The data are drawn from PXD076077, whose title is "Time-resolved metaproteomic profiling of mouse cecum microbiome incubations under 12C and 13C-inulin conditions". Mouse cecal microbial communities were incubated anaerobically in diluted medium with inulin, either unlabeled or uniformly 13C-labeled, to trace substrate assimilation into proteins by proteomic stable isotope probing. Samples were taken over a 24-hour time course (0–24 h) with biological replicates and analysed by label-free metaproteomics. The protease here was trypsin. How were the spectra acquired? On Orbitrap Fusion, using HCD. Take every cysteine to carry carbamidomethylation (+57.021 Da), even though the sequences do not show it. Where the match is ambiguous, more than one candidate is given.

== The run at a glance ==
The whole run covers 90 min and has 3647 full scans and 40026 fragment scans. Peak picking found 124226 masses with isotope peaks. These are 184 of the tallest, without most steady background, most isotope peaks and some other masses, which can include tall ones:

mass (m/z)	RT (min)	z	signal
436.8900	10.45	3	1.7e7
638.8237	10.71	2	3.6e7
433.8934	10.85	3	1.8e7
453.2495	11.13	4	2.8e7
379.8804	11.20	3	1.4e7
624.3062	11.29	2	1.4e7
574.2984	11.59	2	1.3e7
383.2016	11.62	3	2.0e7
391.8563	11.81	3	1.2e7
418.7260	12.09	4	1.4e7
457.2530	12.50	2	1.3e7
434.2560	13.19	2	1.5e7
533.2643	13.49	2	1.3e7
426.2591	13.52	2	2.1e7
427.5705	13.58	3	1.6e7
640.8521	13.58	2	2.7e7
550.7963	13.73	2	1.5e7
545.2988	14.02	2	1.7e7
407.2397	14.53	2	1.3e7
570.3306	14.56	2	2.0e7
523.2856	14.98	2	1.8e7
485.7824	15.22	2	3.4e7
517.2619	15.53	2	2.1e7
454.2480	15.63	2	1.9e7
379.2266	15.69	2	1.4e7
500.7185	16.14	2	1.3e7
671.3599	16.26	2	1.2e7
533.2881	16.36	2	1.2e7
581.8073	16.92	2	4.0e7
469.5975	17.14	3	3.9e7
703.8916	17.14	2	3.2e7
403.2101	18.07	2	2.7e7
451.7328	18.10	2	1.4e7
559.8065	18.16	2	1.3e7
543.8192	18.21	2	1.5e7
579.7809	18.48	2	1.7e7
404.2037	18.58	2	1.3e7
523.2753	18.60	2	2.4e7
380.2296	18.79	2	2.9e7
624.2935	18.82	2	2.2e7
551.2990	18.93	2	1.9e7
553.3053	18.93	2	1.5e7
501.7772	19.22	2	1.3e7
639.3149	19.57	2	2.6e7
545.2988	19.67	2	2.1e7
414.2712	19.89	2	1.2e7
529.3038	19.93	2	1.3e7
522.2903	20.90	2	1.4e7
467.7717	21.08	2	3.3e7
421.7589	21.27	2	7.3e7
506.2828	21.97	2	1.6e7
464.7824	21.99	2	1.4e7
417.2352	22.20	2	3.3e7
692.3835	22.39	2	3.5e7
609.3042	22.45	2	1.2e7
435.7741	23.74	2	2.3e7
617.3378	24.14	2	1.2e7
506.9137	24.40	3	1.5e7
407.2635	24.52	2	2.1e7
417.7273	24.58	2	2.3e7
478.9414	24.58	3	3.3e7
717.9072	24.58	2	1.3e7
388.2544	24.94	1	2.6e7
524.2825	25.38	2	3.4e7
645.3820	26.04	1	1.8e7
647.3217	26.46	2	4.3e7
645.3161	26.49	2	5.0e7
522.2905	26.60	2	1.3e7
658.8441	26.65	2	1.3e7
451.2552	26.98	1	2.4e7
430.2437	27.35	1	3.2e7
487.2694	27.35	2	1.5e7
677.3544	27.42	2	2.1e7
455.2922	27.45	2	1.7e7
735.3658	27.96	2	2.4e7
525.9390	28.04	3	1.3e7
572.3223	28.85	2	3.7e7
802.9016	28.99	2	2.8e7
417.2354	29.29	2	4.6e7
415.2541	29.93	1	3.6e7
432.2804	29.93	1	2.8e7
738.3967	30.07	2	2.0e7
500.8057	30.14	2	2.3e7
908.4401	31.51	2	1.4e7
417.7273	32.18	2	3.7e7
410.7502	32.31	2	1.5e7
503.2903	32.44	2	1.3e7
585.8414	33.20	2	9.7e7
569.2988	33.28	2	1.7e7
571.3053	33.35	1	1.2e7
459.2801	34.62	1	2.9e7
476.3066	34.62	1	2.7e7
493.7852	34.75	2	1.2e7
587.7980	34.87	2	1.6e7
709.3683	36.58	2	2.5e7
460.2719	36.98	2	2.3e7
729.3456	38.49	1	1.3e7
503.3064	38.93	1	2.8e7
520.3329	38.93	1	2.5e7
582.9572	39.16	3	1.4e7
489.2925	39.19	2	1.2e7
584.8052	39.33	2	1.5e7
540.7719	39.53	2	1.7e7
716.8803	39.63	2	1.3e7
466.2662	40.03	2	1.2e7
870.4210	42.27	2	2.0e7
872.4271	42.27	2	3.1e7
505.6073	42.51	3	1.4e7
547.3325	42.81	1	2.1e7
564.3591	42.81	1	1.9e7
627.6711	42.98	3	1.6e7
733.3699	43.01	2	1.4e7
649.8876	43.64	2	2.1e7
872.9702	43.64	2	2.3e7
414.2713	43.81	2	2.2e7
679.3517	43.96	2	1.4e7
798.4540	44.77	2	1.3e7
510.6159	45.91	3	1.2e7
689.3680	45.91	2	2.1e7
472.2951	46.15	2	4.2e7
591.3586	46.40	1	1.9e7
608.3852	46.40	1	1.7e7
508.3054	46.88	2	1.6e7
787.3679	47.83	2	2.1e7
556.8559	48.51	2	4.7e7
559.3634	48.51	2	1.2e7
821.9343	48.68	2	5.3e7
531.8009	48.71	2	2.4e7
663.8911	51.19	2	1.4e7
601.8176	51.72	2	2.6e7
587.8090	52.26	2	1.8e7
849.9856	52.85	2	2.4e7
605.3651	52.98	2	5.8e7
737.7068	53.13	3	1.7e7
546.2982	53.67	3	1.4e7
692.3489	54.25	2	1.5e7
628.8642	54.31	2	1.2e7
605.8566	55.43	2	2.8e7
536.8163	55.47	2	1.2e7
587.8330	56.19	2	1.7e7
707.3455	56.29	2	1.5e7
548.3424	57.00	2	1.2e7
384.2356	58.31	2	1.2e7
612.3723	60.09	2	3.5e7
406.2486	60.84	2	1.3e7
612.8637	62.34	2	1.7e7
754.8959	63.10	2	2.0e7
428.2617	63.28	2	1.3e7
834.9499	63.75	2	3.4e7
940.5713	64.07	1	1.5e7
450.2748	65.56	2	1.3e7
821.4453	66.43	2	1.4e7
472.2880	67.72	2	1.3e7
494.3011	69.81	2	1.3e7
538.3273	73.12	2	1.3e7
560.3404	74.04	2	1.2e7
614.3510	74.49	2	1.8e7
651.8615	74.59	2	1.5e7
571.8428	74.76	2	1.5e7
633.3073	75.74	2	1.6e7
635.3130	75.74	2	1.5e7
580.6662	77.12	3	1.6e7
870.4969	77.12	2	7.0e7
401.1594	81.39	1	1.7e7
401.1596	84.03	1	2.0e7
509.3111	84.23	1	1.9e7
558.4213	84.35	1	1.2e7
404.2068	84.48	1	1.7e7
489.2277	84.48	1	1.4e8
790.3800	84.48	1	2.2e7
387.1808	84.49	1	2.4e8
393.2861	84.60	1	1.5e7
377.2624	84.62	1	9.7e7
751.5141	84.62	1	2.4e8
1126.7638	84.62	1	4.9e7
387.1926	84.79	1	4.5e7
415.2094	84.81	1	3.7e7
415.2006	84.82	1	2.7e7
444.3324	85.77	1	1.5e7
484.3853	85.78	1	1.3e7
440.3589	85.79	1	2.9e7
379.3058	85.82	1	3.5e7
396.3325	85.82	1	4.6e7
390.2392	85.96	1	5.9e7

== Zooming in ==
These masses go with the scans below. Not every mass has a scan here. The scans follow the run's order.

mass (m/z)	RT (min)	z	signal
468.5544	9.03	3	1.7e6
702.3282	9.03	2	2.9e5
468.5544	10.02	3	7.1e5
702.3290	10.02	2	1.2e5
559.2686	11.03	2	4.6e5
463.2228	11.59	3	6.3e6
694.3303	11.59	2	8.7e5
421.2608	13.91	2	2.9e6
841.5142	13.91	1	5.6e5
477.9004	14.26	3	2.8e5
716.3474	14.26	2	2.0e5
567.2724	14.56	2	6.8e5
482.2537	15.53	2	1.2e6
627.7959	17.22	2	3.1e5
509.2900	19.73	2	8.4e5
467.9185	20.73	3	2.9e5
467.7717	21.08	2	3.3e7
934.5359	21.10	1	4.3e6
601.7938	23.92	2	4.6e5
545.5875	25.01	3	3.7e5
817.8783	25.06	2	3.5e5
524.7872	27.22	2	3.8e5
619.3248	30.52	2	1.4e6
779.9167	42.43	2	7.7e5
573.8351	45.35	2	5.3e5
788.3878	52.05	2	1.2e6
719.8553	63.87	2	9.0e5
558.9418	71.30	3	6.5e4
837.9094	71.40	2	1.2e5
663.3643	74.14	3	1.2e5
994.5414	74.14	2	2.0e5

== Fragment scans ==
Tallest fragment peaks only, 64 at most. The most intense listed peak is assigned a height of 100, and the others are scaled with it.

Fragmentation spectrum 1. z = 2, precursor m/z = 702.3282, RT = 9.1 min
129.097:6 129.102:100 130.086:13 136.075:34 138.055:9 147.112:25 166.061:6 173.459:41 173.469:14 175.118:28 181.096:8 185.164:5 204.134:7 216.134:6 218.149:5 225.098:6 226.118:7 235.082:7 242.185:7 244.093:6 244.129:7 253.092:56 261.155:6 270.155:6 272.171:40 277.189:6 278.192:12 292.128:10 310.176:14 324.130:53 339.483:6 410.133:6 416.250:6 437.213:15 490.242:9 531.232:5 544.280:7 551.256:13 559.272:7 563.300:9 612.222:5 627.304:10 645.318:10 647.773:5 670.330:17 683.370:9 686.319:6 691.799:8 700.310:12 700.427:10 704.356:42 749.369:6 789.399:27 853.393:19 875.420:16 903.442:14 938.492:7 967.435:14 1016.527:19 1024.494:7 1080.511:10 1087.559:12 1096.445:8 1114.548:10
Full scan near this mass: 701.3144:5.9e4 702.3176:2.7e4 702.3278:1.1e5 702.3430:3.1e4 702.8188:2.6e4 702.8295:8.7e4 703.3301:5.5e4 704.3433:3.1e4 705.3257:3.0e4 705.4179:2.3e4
Interpretation: DHALNPEHPAM(+15.99)R
Confidence: firm
Peak assignments:
- y(1), 175.12
- a(2), 225.10
- b(2)-H2O, 235.08
- b(2), 253.09
- b(3), 324.13
- b(4), 437.21
- y(4), 490.24
- b(5), 551.26
- y(5)-CH4SO, 563.30
- y(5), 627.30
- precursor-CH4SO++, 670.33
- y(7)-CH4SO, 789.40
- y(7), 853.39
- y(8)-CH4SO, 903.44
- y(8), 967.44
- y(9)-CH4SO, 1016.53
- y(9), 1080.51
- y(10)-CH4SO, 1087.56

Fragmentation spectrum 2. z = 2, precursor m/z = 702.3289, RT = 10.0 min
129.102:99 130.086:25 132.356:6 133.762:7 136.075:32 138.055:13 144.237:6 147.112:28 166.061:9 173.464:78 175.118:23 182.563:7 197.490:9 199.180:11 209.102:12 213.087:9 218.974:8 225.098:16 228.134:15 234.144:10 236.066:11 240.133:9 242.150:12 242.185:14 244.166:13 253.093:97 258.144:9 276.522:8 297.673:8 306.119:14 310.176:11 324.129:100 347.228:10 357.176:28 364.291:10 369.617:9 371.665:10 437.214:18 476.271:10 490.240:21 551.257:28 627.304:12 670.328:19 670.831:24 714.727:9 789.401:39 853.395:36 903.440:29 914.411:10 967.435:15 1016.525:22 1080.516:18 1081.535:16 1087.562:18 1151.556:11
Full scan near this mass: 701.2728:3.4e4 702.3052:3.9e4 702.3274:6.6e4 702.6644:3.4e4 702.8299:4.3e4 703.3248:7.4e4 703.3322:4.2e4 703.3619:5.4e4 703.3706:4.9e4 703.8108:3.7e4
Same precursor as scan 1. Recurring here: that scan's b(4), b(5), y(1), y(4), y(5), y(7), y(8) and y(9).
Interpretation: DHALNPEHPAM(+15.99)R
Confidence: firm
Peak assignments:
- y(1), 175.12
- a(2), 225.10
- b(2), 253.09
- b(3)-H2O, 306.12
- b(3), 324.13
- b(4), 437.21
- y(4), 490.24
- b(5), 551.26
- y(5), 627.30
- precursor-CH4SO++, 670.33
- precursor-CH4SO++ M+1, 670.83
- y(7)-CH4SO, 789.40
- y(7), 853.40
- y(8)-CH4SO, 903.44
- b(8), 914.41
- y(8), 967.44
- y(9)-CH4SO, 1016.53
- y(9), 1080.52
- y(10)-CH4SO, 1087.56
- y(10), 1151.56

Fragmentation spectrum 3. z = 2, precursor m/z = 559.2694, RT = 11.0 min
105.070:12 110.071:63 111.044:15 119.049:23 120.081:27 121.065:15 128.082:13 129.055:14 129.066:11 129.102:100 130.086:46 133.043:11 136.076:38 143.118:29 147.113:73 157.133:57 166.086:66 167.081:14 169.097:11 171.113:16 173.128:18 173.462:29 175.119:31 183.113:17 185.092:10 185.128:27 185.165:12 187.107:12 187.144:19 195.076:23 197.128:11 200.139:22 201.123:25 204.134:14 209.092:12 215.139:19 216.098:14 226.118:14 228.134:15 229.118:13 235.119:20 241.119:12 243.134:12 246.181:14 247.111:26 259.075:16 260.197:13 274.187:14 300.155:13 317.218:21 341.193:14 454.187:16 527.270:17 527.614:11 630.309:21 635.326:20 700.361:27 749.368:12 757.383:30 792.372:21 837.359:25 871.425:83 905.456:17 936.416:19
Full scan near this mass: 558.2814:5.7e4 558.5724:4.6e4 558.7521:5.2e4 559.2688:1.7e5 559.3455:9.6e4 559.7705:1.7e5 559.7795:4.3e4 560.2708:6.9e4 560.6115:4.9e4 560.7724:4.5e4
Interpretation: VM(+15.99)NGPEAEVR
Confidence: good
Peak assignments:
- y(1), 175.12
- b(2)-CH4SO, 183.11
- b(2), 247.11
- y(2), 274.19
- precursor-CH4SO++, 527.27
- y(6), 700.36
- y(7), 757.38
- y(8), 871.43

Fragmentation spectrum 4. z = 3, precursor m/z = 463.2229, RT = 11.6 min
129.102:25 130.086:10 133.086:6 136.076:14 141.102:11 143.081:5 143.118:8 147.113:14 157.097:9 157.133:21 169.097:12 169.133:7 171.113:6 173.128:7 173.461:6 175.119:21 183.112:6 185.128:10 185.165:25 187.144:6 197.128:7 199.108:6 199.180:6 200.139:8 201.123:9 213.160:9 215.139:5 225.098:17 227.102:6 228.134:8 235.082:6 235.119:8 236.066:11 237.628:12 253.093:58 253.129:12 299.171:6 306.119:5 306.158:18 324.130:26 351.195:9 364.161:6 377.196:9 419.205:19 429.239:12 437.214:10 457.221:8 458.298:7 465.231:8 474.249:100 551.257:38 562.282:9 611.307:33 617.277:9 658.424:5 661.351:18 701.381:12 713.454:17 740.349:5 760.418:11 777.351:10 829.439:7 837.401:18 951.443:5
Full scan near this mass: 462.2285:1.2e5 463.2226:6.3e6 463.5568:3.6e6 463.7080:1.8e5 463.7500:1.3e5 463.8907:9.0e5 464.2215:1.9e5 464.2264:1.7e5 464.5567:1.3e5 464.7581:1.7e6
Relative to scan 1, this peptide measures about 15.99 Da lighter. Recurring here: that scan's b(2), b(3), b(4), b(5) and y(1). Moved by the same mass: that scan's y(4) to 474.25, y(5) to 611.31, y(7) to 837.40, y(8) to 951.44.
Interpretation: DHALNPEHPAMR
Confidence: firm
Peak assignments:
- PA-CO internal, 141.10
- AL-CO internal, 157.13
- PA internal, 169.10
- y(1), 175.12
- AL internal, 185.13
- PE-CO internal, 199.11
- LN-CO internal, 200.14
- a(2), 225.10
- PE internal, 227.10
- LN internal, 228.13
- b(2)-H2O, 235.08
- HP internal, 235.12
- y(4)++, 237.63
- b(2), 253.09
- ALN internal, 299.17
- b(3)-H2O, 306.12
- y(2), 306.16
- b(3), 324.13
- PEH internal, 364.16
- y(3), 377.20
- y(7)++, 419.21
- b(4), 437.21
- precursor-H2O+++, 457.22
- y(4), 474.25
- b(5), 551.26
- y(5), 611.31
- y(6), 740.35
- b(7), 777.35
- y(7), 837.40
- y(8), 951.44

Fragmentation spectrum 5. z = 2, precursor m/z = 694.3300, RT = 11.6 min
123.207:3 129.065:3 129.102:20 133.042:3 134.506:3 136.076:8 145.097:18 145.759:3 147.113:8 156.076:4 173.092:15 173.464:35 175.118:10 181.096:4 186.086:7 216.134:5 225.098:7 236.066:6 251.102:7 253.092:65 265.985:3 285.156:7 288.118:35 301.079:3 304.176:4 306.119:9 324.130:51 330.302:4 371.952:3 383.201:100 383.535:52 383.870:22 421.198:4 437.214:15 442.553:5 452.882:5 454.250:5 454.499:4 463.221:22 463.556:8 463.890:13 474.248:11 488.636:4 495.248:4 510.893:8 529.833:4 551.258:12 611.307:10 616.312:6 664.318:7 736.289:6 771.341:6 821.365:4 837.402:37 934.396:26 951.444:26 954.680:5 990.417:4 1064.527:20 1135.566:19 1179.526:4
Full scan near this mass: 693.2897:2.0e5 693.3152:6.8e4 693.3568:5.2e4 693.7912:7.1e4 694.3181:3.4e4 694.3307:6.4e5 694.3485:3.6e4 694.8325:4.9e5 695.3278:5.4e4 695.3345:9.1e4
Same neutral mass as scan 4, at another charge and at about the same time. The peaks in common include scan 4's b(3), b(4), b(5), y(1), y(4), y(5), y(7) and y(8).
Interpretation: DHALNPEHPAMR
Confidence: firm
Peak assignments:
- y(1), 175.12
- a(2), 225.10
- b(2), 253.09
- b(3)-H2O, 306.12
- b(3), 324.13
- b(4), 437.21
- y(4), 474.25
- b(5), 551.26
- y(5), 611.31
- y(7), 837.40
- y(8), 951.44
- y(9), 1064.53
- y(10), 1135.57

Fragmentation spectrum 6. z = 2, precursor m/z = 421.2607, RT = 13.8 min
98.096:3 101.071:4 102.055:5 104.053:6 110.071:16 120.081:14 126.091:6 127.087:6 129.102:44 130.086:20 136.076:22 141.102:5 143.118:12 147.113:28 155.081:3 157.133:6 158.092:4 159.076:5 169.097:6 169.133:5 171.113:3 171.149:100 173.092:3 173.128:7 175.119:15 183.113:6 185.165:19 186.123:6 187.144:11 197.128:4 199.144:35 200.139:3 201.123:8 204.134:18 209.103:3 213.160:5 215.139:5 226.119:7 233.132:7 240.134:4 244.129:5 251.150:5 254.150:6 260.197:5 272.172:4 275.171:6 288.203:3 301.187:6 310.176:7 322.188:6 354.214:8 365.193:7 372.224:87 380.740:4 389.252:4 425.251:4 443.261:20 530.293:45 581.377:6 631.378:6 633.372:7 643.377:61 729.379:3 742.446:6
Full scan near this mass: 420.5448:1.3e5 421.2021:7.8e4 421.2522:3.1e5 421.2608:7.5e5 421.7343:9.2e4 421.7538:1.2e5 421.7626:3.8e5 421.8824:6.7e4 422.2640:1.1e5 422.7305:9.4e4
Interpretation: VVISAPAGK
Confidence: firm
Peak assignments:
- y(1)-H2O, 129.10
- y(1)-NH3, 130.09
- AP-CO internal, 141.10
- y(1), 147.11
- SA internal, 159.08
- AP internal, 169.10
- a(2), 171.15
- IS-CO internal, 173.13
- IS-H2O internal, 183.11
- VI-CO internal, 185.17
- y(2)-H2O, 186.12
- b(2), 199.14
- IS internal, 201.12
- y(2), 204.13
- VI internal, 213.16
- PAG internal, 226.12
- APA internal, 240.13
- y(3), 275.17
- y(7)++, 322.19
- y(4)-H2O, 354.21
- y(4), 372.22
- y(5), 443.26
- y(6), 530.29
- y(7), 643.38
- y(8), 742.45

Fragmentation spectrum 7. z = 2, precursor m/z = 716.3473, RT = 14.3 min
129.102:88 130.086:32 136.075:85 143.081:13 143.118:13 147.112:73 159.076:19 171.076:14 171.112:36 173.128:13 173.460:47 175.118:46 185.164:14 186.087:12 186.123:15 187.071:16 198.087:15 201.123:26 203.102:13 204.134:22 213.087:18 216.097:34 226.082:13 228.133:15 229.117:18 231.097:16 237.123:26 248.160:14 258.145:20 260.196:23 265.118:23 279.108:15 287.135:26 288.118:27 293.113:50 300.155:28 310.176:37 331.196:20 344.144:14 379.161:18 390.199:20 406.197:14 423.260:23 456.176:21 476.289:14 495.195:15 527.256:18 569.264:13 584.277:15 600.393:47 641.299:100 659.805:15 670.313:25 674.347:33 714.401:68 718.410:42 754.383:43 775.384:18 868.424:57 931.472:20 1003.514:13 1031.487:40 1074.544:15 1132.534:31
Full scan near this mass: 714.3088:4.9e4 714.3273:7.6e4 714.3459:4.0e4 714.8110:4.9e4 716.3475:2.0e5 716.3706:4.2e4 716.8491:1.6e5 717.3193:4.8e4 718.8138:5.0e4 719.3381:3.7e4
Interpretation: LGETYNIGGHNEK
Confidence: firm
Peak assignments:
- y(1)-H2O, 129.10
- y(1)-NH3, 130.09
- imm. Y, 136.08
- a(2), 143.12
- y(1), 147.11
- b(2), 171.11
- IGG internal, 228.13
- y(2)-H2O, 258.15
- GET internal, 288.12
- b(3), 300.16
- TYN internal, 379.16
- y(3), 390.20
- y(4), 527.26
- y(5), 584.28
- y(6), 641.30
- y(12)++, 659.81
- y(7), 754.38
- y(8), 868.42
- y(9), 1031.49
- y(10), 1132.53

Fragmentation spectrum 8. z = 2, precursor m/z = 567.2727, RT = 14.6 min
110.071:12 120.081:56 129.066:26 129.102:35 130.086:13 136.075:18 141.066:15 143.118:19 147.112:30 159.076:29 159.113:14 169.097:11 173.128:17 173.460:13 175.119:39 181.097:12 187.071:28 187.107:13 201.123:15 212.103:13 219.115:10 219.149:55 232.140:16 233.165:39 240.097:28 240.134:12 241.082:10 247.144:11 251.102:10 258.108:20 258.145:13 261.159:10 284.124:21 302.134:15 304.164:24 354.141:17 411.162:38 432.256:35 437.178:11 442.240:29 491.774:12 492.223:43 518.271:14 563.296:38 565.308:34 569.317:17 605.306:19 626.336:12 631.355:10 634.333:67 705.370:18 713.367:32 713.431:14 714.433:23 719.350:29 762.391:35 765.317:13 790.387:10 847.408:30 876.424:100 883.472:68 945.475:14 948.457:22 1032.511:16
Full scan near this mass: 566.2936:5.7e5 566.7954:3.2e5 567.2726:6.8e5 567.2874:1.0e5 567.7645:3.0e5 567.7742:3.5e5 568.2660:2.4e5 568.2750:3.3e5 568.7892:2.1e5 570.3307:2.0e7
Interpretation: EQNGAAMSLGR
Confidence: firm
Peak assignments:
- y(1), 175.12
- y(2), 232.14
- b(2)-H2O, 240.10
- SLG-H2O internal, 240.13
- b(2)-NH3, 241.08
- b(2), 258.11
- SLG internal, 258.15
- b(3)-H2O, 354.14
- b(4)-H2O, 411.16
- y(4), 432.26
- y(5), 563.30
- y(6), 634.33
- y(7), 705.37
- y(8), 762.39
Probable co-eluting peptide: GETGANLGMER [z=2] - b(2) 187.07, y(4) 492.22, y(5) 605.31, y(6) 719.35, y(7) 790.39, y(8) 847.41, y(9) 948.46

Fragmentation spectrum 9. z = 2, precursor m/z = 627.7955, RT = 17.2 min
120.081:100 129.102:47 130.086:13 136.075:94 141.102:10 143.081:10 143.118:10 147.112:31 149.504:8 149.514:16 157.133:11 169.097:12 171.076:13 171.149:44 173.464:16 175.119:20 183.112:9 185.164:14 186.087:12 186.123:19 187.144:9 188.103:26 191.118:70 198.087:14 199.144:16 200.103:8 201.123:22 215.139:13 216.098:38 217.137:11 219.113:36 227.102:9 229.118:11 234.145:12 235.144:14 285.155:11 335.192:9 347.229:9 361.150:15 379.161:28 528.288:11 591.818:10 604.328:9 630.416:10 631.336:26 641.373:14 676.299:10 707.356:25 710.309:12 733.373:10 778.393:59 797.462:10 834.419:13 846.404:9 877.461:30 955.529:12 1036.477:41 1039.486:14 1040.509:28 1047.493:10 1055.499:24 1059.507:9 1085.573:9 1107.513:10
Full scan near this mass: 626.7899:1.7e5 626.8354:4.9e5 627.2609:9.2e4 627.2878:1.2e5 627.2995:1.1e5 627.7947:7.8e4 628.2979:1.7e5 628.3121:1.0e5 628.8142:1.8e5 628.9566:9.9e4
Interpretation: FASDTEQELSK
Confidence: firm
Peak assignments:
- imm. F, 120.08
- y(1)-H2O, 129.10
- y(1)-NH3, 130.09
- y(1), 147.11
- a(2), 191.12
- b(2), 219.11
- y(2), 234.15
- y(3), 347.23
- y(5), 604.33
- y(6), 733.37
- y(7), 834.42
- y(9), 1036.48
- y(10), 1107.51

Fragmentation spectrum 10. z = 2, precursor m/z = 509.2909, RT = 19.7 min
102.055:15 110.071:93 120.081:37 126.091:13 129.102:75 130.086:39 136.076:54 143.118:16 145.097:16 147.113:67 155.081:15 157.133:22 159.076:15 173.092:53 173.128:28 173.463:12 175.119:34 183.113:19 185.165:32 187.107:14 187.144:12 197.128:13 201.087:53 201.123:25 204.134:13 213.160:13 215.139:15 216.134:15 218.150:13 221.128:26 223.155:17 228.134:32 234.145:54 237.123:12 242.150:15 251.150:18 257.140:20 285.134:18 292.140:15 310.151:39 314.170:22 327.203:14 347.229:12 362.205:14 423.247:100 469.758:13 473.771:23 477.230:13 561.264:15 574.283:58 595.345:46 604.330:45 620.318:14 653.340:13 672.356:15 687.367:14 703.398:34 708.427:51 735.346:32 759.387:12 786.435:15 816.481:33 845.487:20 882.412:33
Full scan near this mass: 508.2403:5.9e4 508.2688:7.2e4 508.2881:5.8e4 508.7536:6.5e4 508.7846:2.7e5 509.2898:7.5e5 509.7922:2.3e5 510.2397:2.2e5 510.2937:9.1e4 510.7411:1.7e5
Interpretation: ATHITFLSK
Confidence: firm
Peak assignments:
- imm. H, 110.07
- imm. F, 120.08
- y(1)-H2O, 129.10
- y(1)-NH3, 130.09
- a(2), 145.10
- y(1), 147.11
- b(2)-H2O, 155.08
- b(2), 173.09
- LS-CO internal, 173.13
- LS-H2O internal, 183.11
- IT-CO internal, 187.14
- IT-H2O internal, 197.13
- LS internal, 201.12
- IT internal, 215.14
- y(2)-H2O, 216.13
- HI-CO internal, 223.16
- y(2), 234.15
- HI internal, 251.15
- b(3)-H2O, 292.14
- b(3), 310.15
- y(3), 347.23
- ITF internal, 362.21
- y(7)++, 423.25
- y(8)++, 473.77
- y(5), 595.35
- b(6)-H2O, 653.34
- y(6), 708.43
- y(7), 845.49

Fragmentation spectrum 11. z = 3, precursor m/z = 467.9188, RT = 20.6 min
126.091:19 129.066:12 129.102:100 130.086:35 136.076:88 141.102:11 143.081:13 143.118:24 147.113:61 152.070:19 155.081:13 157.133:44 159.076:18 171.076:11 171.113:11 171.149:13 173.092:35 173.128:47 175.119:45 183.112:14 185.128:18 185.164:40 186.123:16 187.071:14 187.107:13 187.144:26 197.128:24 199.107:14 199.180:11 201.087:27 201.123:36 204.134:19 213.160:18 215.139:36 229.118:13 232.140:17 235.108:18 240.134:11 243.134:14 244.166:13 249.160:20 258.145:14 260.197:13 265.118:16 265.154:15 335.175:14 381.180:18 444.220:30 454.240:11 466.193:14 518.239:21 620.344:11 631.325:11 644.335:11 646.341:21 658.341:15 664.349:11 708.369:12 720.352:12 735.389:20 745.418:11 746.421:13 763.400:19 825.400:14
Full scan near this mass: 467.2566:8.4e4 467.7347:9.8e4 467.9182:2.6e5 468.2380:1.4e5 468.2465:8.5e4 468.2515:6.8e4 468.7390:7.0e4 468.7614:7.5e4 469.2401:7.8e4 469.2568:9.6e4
Interpretation: KGELTEILHSM(+15.99)K
Confidence: good
Peak assignments:
- y(1)-H2O, 129.10
- y(1)-NH3, 130.09
- y(1), 147.11
- b(2), 186.12
- b(5)++, 265.15
- y(3), 381.18
- y(4)-CH4SO, 454.24
- y(4), 518.24
- y(5), 631.33
- b(6), 658.34

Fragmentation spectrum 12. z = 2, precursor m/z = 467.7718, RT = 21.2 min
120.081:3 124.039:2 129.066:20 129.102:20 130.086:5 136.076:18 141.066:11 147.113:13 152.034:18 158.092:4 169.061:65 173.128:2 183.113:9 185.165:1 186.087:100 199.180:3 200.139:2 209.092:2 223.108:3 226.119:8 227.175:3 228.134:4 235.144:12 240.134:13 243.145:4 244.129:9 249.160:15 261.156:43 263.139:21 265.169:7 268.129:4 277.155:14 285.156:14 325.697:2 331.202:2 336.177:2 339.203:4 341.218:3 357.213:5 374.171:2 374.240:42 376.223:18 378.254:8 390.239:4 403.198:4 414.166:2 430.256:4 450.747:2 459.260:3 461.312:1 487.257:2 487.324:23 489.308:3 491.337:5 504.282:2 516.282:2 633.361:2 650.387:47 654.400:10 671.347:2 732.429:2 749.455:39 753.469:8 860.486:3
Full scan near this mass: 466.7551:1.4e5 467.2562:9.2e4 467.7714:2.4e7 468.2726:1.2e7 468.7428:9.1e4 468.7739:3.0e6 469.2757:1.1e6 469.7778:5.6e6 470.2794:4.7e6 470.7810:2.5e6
Interpretation: GQVYILNK
Confidence: firm
Peak assignments:
- y(1)-H2O, 129.10
- y(1)-NH3, 130.09
- imm. Y, 136.08
- y(1), 147.11
- a(2), 158.09
- b(2)-NH3, 169.06
- b(2), 186.09
- IL-CO internal, 199.18
- QV-CO internal, 200.14
- IL internal, 227.18
- QV internal, 228.13
- VY-CO internal, 235.14
- y(2)-H2O, 243.15
- y(2)-NH3, 244.13
- YI-CO internal, 249.16
- y(2), 261.16
- VY internal, 263.14
- b(3)-NH3, 268.13
- YI internal, 277.16
- b(3), 285.16
- y(5)++, 325.70
- ILN internal, 341.22
- y(3)-NH3, 357.21
- y(3), 374.24
- VYI internal, 376.22
- YIL internal, 390.24
- precursor-NH3++, 459.26
- y(4), 487.32
- VYIL internal, 489.31
- QVYI internal, 504.28
- y(5)-NH3, 633.36
- y(5), 650.39
- y(6)-NH3, 732.43
- y(6), 749.46
- y(7)-NH3, 860.49

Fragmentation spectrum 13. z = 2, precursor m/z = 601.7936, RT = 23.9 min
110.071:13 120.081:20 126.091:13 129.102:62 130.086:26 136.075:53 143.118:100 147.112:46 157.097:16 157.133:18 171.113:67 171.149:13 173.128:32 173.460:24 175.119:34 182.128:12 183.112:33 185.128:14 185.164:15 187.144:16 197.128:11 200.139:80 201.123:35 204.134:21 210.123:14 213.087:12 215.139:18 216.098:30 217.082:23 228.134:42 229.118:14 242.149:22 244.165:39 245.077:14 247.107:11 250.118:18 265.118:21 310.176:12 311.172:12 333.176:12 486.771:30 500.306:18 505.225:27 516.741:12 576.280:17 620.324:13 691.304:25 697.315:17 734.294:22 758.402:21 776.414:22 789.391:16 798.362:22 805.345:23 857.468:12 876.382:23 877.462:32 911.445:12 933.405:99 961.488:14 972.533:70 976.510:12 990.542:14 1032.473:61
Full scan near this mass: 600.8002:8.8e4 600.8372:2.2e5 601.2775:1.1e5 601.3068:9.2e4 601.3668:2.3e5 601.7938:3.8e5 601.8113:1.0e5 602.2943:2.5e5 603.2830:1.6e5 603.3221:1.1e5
Interpretation: AVVGANWGDEGK
Confidence: firm
Peak assignments:
- y(1)-H2O, 129.10
- y(1)-NH3, 130.09
- a(2), 143.12
- y(1), 147.11
- b(2), 171.11
- y(2), 204.13
- VGA internal, 228.13
- y(3), 333.18
- y(5), 505.23
- y(10)++, 516.74
- y(6), 691.30
- y(7), 805.35
- y(8), 876.38
- y(9), 933.41
- y(10), 1032.47

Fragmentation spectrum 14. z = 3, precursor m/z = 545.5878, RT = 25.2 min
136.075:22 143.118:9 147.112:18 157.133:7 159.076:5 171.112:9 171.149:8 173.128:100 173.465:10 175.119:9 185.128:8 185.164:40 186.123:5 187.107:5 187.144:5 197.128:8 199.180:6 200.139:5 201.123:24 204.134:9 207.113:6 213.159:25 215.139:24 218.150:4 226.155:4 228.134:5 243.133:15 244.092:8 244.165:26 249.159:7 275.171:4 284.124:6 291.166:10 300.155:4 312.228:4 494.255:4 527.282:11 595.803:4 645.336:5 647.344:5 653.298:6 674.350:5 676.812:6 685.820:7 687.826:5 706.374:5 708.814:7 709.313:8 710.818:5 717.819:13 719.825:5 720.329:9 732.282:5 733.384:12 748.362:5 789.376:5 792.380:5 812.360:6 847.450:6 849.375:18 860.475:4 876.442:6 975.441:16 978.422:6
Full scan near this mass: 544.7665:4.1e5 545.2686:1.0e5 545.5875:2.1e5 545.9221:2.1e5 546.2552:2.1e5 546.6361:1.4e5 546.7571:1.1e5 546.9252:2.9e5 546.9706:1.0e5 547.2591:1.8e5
Interpretation: SIELENHFENM(+15.99)GAK
Confidence: good
Peak assignments:
- y(1), 147.11
- a(2), 173.13
- y(2)-H2O, 200.14
- b(2), 201.12
- y(2), 218.15
- y(3), 275.17
- y(11)++, 653.30
- y(12)-CH4SO++, 685.82
- y(12)-H2O++, 708.81
- y(12)-H2O++ M+1, 709.31
- y(12)++, 717.82
- y(7)-CH4SO, 748.36
- y(7), 812.36

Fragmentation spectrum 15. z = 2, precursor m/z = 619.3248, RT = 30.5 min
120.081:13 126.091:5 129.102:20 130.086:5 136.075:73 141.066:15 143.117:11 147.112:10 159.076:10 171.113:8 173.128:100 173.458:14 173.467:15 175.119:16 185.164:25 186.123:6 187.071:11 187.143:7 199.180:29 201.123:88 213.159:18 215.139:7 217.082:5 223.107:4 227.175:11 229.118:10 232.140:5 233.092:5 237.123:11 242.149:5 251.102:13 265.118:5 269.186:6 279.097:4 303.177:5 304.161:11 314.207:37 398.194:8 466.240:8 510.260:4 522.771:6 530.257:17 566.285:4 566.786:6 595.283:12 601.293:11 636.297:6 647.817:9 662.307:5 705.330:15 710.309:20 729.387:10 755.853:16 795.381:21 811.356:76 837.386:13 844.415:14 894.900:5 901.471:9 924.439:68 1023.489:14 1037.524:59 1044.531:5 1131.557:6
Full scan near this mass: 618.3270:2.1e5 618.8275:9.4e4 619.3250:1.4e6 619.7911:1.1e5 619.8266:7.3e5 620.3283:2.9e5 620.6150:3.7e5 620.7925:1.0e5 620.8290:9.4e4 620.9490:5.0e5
Interpretation: TVIITDEYAGR
Confidence: firm
Peak assignments:
- imm. Y, 136.08
- a(2), 173.13
- y(1), 175.12
- VI-CO internal, 185.16
- IT-CO internal, 187.14
- II-CO internal, 199.18
- b(2), 201.12
- VI internal, 213.16
- IT internal, 215.14
- TD internal, 217.08
- II internal, 227.18
- y(2), 232.14
- y(3), 303.18
- b(3), 314.21
- y(4), 466.24
- y(9)-H2O++, 510.26
- y(5), 595.28
- y(6), 710.31
- y(7), 811.36
- y(8), 924.44
- y(9), 1037.52

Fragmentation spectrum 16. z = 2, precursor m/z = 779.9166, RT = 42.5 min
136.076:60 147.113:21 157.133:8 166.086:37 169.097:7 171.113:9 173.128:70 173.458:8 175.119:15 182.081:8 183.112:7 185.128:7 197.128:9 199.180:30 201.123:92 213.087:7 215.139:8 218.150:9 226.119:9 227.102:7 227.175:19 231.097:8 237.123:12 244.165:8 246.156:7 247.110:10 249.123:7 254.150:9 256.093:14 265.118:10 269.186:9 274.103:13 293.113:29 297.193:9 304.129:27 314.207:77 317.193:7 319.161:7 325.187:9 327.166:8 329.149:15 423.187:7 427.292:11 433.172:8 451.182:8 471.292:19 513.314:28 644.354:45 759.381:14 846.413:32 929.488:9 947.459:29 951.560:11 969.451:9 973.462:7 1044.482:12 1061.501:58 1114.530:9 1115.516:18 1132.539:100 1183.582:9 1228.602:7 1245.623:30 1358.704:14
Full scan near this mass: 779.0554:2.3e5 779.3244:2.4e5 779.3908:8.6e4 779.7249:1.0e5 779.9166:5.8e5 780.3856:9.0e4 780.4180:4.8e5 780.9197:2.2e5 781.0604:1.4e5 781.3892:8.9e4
Interpretation: TVLIANTSDMPVAAR
Confidence: firm
Peak assignments:
- IA-CO internal, 157.13
- VA internal, 171.11
- a(2), 173.13
- y(1), 175.12
- b(2)-H2O, 183.11
- IA internal, 185.13
- PV internal, 197.13
- LI-CO internal, 199.18
- b(2), 201.12
- LI internal, 227.18
- y(2), 246.16
- b(3), 314.21
- y(3), 317.19
- b(4), 427.29
- y(5), 513.31
- y(6), 644.35
- y(7), 759.38
- y(8), 846.41
- y(9), 947.46
- y(10)-NH3, 1044.48
- y(10), 1061.50
- y(11)-H2O, 1114.53
- y(11)-NH3, 1115.52
- y(11), 1132.54
- y(12)-NH3, 1228.60
- y(12), 1245.62
- y(13), 1358.70

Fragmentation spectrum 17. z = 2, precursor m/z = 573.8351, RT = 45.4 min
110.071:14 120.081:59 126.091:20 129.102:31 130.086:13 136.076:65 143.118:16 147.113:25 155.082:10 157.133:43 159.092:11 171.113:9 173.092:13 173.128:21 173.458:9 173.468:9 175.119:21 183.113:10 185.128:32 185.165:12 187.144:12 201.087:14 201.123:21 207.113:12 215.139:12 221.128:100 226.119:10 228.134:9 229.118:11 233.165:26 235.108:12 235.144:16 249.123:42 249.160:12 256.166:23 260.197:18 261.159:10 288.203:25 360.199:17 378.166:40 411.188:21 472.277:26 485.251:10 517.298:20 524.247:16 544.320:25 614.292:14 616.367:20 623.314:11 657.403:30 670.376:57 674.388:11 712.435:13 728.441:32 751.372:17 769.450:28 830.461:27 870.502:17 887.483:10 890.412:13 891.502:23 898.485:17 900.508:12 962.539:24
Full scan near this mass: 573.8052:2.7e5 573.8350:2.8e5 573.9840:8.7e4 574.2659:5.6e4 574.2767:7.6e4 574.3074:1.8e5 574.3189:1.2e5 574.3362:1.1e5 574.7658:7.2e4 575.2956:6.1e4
Interpretation: ALAYALAIGGAR
Confidence: firm
Peak assignments:
- imm. Y, 136.08
- a(2), 157.13
- y(1), 175.12
- b(2), 185.13
- IGG internal, 228.13
- b(3), 256.17
- y(4), 360.20
- y(6), 544.32
- y(7), 657.40
- b(7), 674.39
- y(8), 728.44
- y(9), 891.50
- y(10), 962.54

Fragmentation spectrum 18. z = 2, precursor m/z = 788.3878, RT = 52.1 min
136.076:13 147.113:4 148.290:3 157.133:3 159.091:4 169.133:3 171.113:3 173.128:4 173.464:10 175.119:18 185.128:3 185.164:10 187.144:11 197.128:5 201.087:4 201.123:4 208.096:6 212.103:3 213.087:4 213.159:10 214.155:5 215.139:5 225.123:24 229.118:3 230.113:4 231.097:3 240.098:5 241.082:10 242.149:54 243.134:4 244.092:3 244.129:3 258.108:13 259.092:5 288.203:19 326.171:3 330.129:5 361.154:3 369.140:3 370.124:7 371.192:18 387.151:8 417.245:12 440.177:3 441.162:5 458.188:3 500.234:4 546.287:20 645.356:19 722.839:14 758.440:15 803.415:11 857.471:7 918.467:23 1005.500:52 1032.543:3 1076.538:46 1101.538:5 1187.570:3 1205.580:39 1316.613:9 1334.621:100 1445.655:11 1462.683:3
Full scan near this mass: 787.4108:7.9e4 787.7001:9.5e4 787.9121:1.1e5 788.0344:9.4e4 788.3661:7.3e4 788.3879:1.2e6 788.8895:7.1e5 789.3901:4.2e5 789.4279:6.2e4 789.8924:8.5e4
Interpretation: IQEEASCLVEELR
Confidence: firm
Peak assignments:
- y(1), 175.12
- LV-CO internal, 185.16
- EA internal, 201.09
- VE-CO internal, 201.12
- LV internal, 213.16
- a(2), 214.16
- EL-CO internal, 215.14
- b(2)-NH3, 225.12
- VE internal, 229.12
- QE-CO internal, 230.11
- EE-CO internal, 231.10
- QE-H2O internal, 240.10
- EE-H2O internal, 241.08
- b(2), 242.15
- EL internal, 243.13
- QE internal, 258.11
- EE internal, 259.09
- y(2), 288.20
- EEA internal, 330.13
- SCL internal, 361.15
- QEE-H2O internal, 369.14
- b(3), 371.19
- QEE internal, 387.15
- y(3), 417.25
- QEEA internal, 458.19
- b(4), 500.23
- y(4), 546.29
- y(5), 645.36
- y(12)-H2O++, 722.84
- y(6), 758.44
- y(7), 918.47
- y(8), 1005.50
- y(9), 1076.54
- y(10)-H2O, 1187.57
- y(10), 1205.58
- y(11)-H2O, 1316.61
- y(11), 1334.62
- y(12)-NH3, 1445.66
- y(12), 1462.68

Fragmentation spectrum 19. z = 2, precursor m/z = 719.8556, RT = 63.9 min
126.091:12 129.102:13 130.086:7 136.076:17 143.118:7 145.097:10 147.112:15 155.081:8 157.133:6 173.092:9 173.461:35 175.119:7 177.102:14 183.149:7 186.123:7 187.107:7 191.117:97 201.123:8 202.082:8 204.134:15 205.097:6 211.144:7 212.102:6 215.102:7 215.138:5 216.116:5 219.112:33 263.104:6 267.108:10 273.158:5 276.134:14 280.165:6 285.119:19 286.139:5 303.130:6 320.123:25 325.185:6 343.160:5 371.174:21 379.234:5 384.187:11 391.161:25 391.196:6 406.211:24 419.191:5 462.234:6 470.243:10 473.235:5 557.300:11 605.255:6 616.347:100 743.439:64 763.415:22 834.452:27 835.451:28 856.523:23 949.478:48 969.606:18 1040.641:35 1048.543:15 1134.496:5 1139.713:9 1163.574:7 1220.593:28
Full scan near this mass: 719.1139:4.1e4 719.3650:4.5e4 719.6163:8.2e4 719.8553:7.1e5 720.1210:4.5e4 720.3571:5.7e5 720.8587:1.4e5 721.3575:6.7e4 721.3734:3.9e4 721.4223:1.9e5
Interpretation: FAGDVDAFVGERR
Confidence: firm
Peak assignments:
- y(1), 175.12
- DV-CO internal, 187.11
- a(2), 191.12
- DV internal, 215.10
- b(2), 219.11
- b(3), 276.13
- VDA internal, 286.14
- AGDV internal, 343.16
- b(4), 391.16
- b(6), 605.26
- y(5), 616.35
- y(6), 763.42
- y(7), 834.45
- y(7) M+1, 835.45
- y(8), 949.48
- y(9), 1048.54
- y(10), 1163.57
- y(11), 1220.59

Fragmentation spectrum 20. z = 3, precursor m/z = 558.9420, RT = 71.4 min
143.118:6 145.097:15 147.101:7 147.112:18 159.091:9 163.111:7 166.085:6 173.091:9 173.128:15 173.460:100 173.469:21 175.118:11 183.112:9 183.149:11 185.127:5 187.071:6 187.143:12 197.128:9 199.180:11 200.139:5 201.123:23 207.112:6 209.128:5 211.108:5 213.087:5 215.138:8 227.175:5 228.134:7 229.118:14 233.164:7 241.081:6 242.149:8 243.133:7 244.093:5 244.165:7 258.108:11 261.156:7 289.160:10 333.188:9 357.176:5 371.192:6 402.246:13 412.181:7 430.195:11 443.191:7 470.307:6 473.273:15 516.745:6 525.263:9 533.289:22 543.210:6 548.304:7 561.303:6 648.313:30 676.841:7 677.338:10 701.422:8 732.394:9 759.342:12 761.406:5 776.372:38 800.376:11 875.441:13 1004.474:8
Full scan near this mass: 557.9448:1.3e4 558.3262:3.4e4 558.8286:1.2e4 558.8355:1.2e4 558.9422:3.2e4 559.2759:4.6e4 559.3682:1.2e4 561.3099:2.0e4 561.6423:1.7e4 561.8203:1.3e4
Interpretation: TAEGALQEVQDMLNR
Confidence: firm
Peak assignments:
- a(2), 145.10
- b(2), 173.09
- y(1), 175.12
- GAL internal, 242.15
- AEG internal, 258.11
- y(2), 289.16
- QEV internal, 357.18
- LQE internal, 371.19
- y(3), 402.25
- b(5)-H2O, 412.18
- b(5), 430.20
- b(6)-H2O, 525.26
- y(4), 533.29
- y(5), 648.31
- y(6)-NH3, 759.34
- y(6), 776.37
- b(8), 800.38
- y(7), 875.44
- y(8), 1004.47

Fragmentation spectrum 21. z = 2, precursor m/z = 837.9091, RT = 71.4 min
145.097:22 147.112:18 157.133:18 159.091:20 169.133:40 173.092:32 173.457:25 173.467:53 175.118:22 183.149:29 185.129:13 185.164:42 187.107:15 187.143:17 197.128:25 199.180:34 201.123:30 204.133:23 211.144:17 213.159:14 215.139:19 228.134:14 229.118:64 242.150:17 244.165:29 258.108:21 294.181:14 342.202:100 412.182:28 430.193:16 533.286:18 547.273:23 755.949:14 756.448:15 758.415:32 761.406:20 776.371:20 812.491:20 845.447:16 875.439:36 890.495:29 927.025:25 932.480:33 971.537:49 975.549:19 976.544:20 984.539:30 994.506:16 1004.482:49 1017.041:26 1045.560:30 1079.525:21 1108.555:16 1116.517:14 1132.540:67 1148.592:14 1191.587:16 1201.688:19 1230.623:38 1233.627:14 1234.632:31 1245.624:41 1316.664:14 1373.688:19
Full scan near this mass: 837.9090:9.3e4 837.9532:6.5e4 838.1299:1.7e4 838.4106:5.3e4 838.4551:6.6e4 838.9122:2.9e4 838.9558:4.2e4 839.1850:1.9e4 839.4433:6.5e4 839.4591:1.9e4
The same neutral mass as scan 20, in a different charge state and at about the same time. The peaks in common include scan 20's b(2), b(5), y(1), y(4), y(6), y(7) and y(8).
Interpretation: TAEGALQEVQDMLNR
Confidence: firm
Peak assignments:
- a(2), 145.10
- b(2), 173.09
- y(1), 175.12
- GAL internal, 242.15
- AEG internal, 258.11
- b(5)-H2O, 412.18
- b(5), 430.19
- y(4), 533.29
- y(6), 776.37
- y(7), 875.44
- y(8), 1004.48
- y(9), 1132.54
- y(10), 1245.62
- y(11), 1316.66
- y(12), 1373.69

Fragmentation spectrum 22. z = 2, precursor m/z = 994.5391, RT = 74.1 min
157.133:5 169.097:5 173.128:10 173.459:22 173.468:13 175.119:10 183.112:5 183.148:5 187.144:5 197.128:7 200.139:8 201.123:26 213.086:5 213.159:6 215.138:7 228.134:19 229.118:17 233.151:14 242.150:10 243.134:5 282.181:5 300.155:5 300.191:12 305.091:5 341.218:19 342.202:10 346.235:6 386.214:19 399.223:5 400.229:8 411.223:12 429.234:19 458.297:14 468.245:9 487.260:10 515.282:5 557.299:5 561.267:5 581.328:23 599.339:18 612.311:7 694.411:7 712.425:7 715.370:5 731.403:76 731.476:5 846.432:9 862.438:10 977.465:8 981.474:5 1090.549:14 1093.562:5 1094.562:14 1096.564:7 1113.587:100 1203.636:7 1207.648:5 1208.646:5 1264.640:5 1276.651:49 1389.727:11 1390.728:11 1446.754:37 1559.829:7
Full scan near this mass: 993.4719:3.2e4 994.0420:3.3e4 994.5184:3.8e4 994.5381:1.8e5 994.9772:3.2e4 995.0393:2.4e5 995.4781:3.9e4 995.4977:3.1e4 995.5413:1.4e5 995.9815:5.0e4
Interpretation: SIVELGIYPAVDPLASTSR
Confidence: firm
Peak assignments:
- PA internal, 169.10
- a(2), 173.13
- y(1), 175.12
- b(2)-H2O, 183.11
- b(2), 201.12
- DP internal, 213.09
- IV internal, 213.16
- EL-CO internal, 215.14
- VE internal, 229.12
- EL internal, 243.13
- b(3)-H2O, 282.18
- ELG internal, 300.16
- b(3), 300.19
- IVE internal, 342.20
- VELG internal, 399.22
- b(4)-H2O, 411.22
- b(4), 429.23
- y(11)++, 557.30
- b(6)-H2O, 581.33
- b(6), 599.34
- b(7)-H2O, 694.41
- b(7), 712.43
- y(14)-NH3++, 715.37
- y(7), 731.40
- y(8), 846.43
- y(11)-NH3, 1096.56
- y(11), 1113.59
- y(12), 1276.65
- y(13), 1389.73
- y(13) M+1, 1390.73
- y(14), 1446.75
- y(15), 1559.83

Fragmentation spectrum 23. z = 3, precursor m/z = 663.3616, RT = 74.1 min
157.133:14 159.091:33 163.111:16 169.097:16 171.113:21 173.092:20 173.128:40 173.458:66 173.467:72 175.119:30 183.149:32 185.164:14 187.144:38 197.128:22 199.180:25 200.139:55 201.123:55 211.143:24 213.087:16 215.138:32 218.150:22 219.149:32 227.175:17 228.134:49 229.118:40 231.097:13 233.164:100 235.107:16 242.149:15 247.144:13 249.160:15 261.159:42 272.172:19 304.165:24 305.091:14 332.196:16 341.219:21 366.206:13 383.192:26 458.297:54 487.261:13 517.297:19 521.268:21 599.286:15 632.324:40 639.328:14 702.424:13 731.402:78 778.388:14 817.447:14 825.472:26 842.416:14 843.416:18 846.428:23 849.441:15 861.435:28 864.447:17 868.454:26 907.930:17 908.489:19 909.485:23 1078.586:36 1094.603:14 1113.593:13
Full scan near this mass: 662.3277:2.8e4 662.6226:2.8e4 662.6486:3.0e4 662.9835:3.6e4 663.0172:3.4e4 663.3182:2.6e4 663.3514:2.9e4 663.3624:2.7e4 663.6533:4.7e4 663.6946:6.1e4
The same neutral mass as scan 22, at another charge and at about the same time. Recurring here: that scan's b(2), y(1), y(7), y(8) and y(11).
Interpretation: SIVELGIYPAVDPLASTSR
Confidence: good
Peak assignments:
- a(2), 173.13
- y(1), 175.12
- b(2), 201.12
- y(7)++, 366.21
- y(5), 521.27
- y(7), 731.40
- y(8), 846.43
- y(11), 1113.59

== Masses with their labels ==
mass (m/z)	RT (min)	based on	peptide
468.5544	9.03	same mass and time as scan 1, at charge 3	DHALNPEHPAM(+15.99)R
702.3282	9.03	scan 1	DHALNPEHPAM(+15.99)R
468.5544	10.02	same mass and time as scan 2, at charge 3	DHALNPEHPAM(+15.99)R
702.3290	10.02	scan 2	DHALNPEHPAM(+15.99)R
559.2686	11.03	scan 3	VM(+15.99)NGPEAEVR
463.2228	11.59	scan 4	DHALNPEHPAMR
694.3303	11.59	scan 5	DHALNPEHPAMR
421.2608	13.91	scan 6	VVISAPAGK
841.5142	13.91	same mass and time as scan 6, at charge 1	VVISAPAGK
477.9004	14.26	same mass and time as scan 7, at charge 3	LGETYNIGGHNEK
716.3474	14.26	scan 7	LGETYNIGGHNEK
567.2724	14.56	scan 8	EQNGAAMSLGR
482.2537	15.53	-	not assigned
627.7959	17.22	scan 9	FASDTEQELSK
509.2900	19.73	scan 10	ATHITFLSK
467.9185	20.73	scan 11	KGELTEILHSM(+15.99)K
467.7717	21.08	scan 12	GQVYILNK
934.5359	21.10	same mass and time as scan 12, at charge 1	GQVYILNK
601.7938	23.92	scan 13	AVVGANWGDEGK
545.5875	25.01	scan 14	SIELENHFENM(+15.99)GAK
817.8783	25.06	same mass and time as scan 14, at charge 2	SIELENHFENM(+15.99)GAK
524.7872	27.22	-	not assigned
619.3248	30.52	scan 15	TVIITDEYAGR
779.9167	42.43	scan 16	TVLIANTSDMPVAAR
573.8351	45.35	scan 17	ALAYALAIGGAR
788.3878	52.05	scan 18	IQEEASCLVEELR
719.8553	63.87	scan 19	FAGDVDAFVGERR
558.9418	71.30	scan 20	TAEGALQEVQDMLNR
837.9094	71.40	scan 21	TAEGALQEVQDMLNR
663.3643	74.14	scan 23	SIVELGIYPAVDPLASTSR
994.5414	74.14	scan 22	SIVELGIYPAVDPLASTSR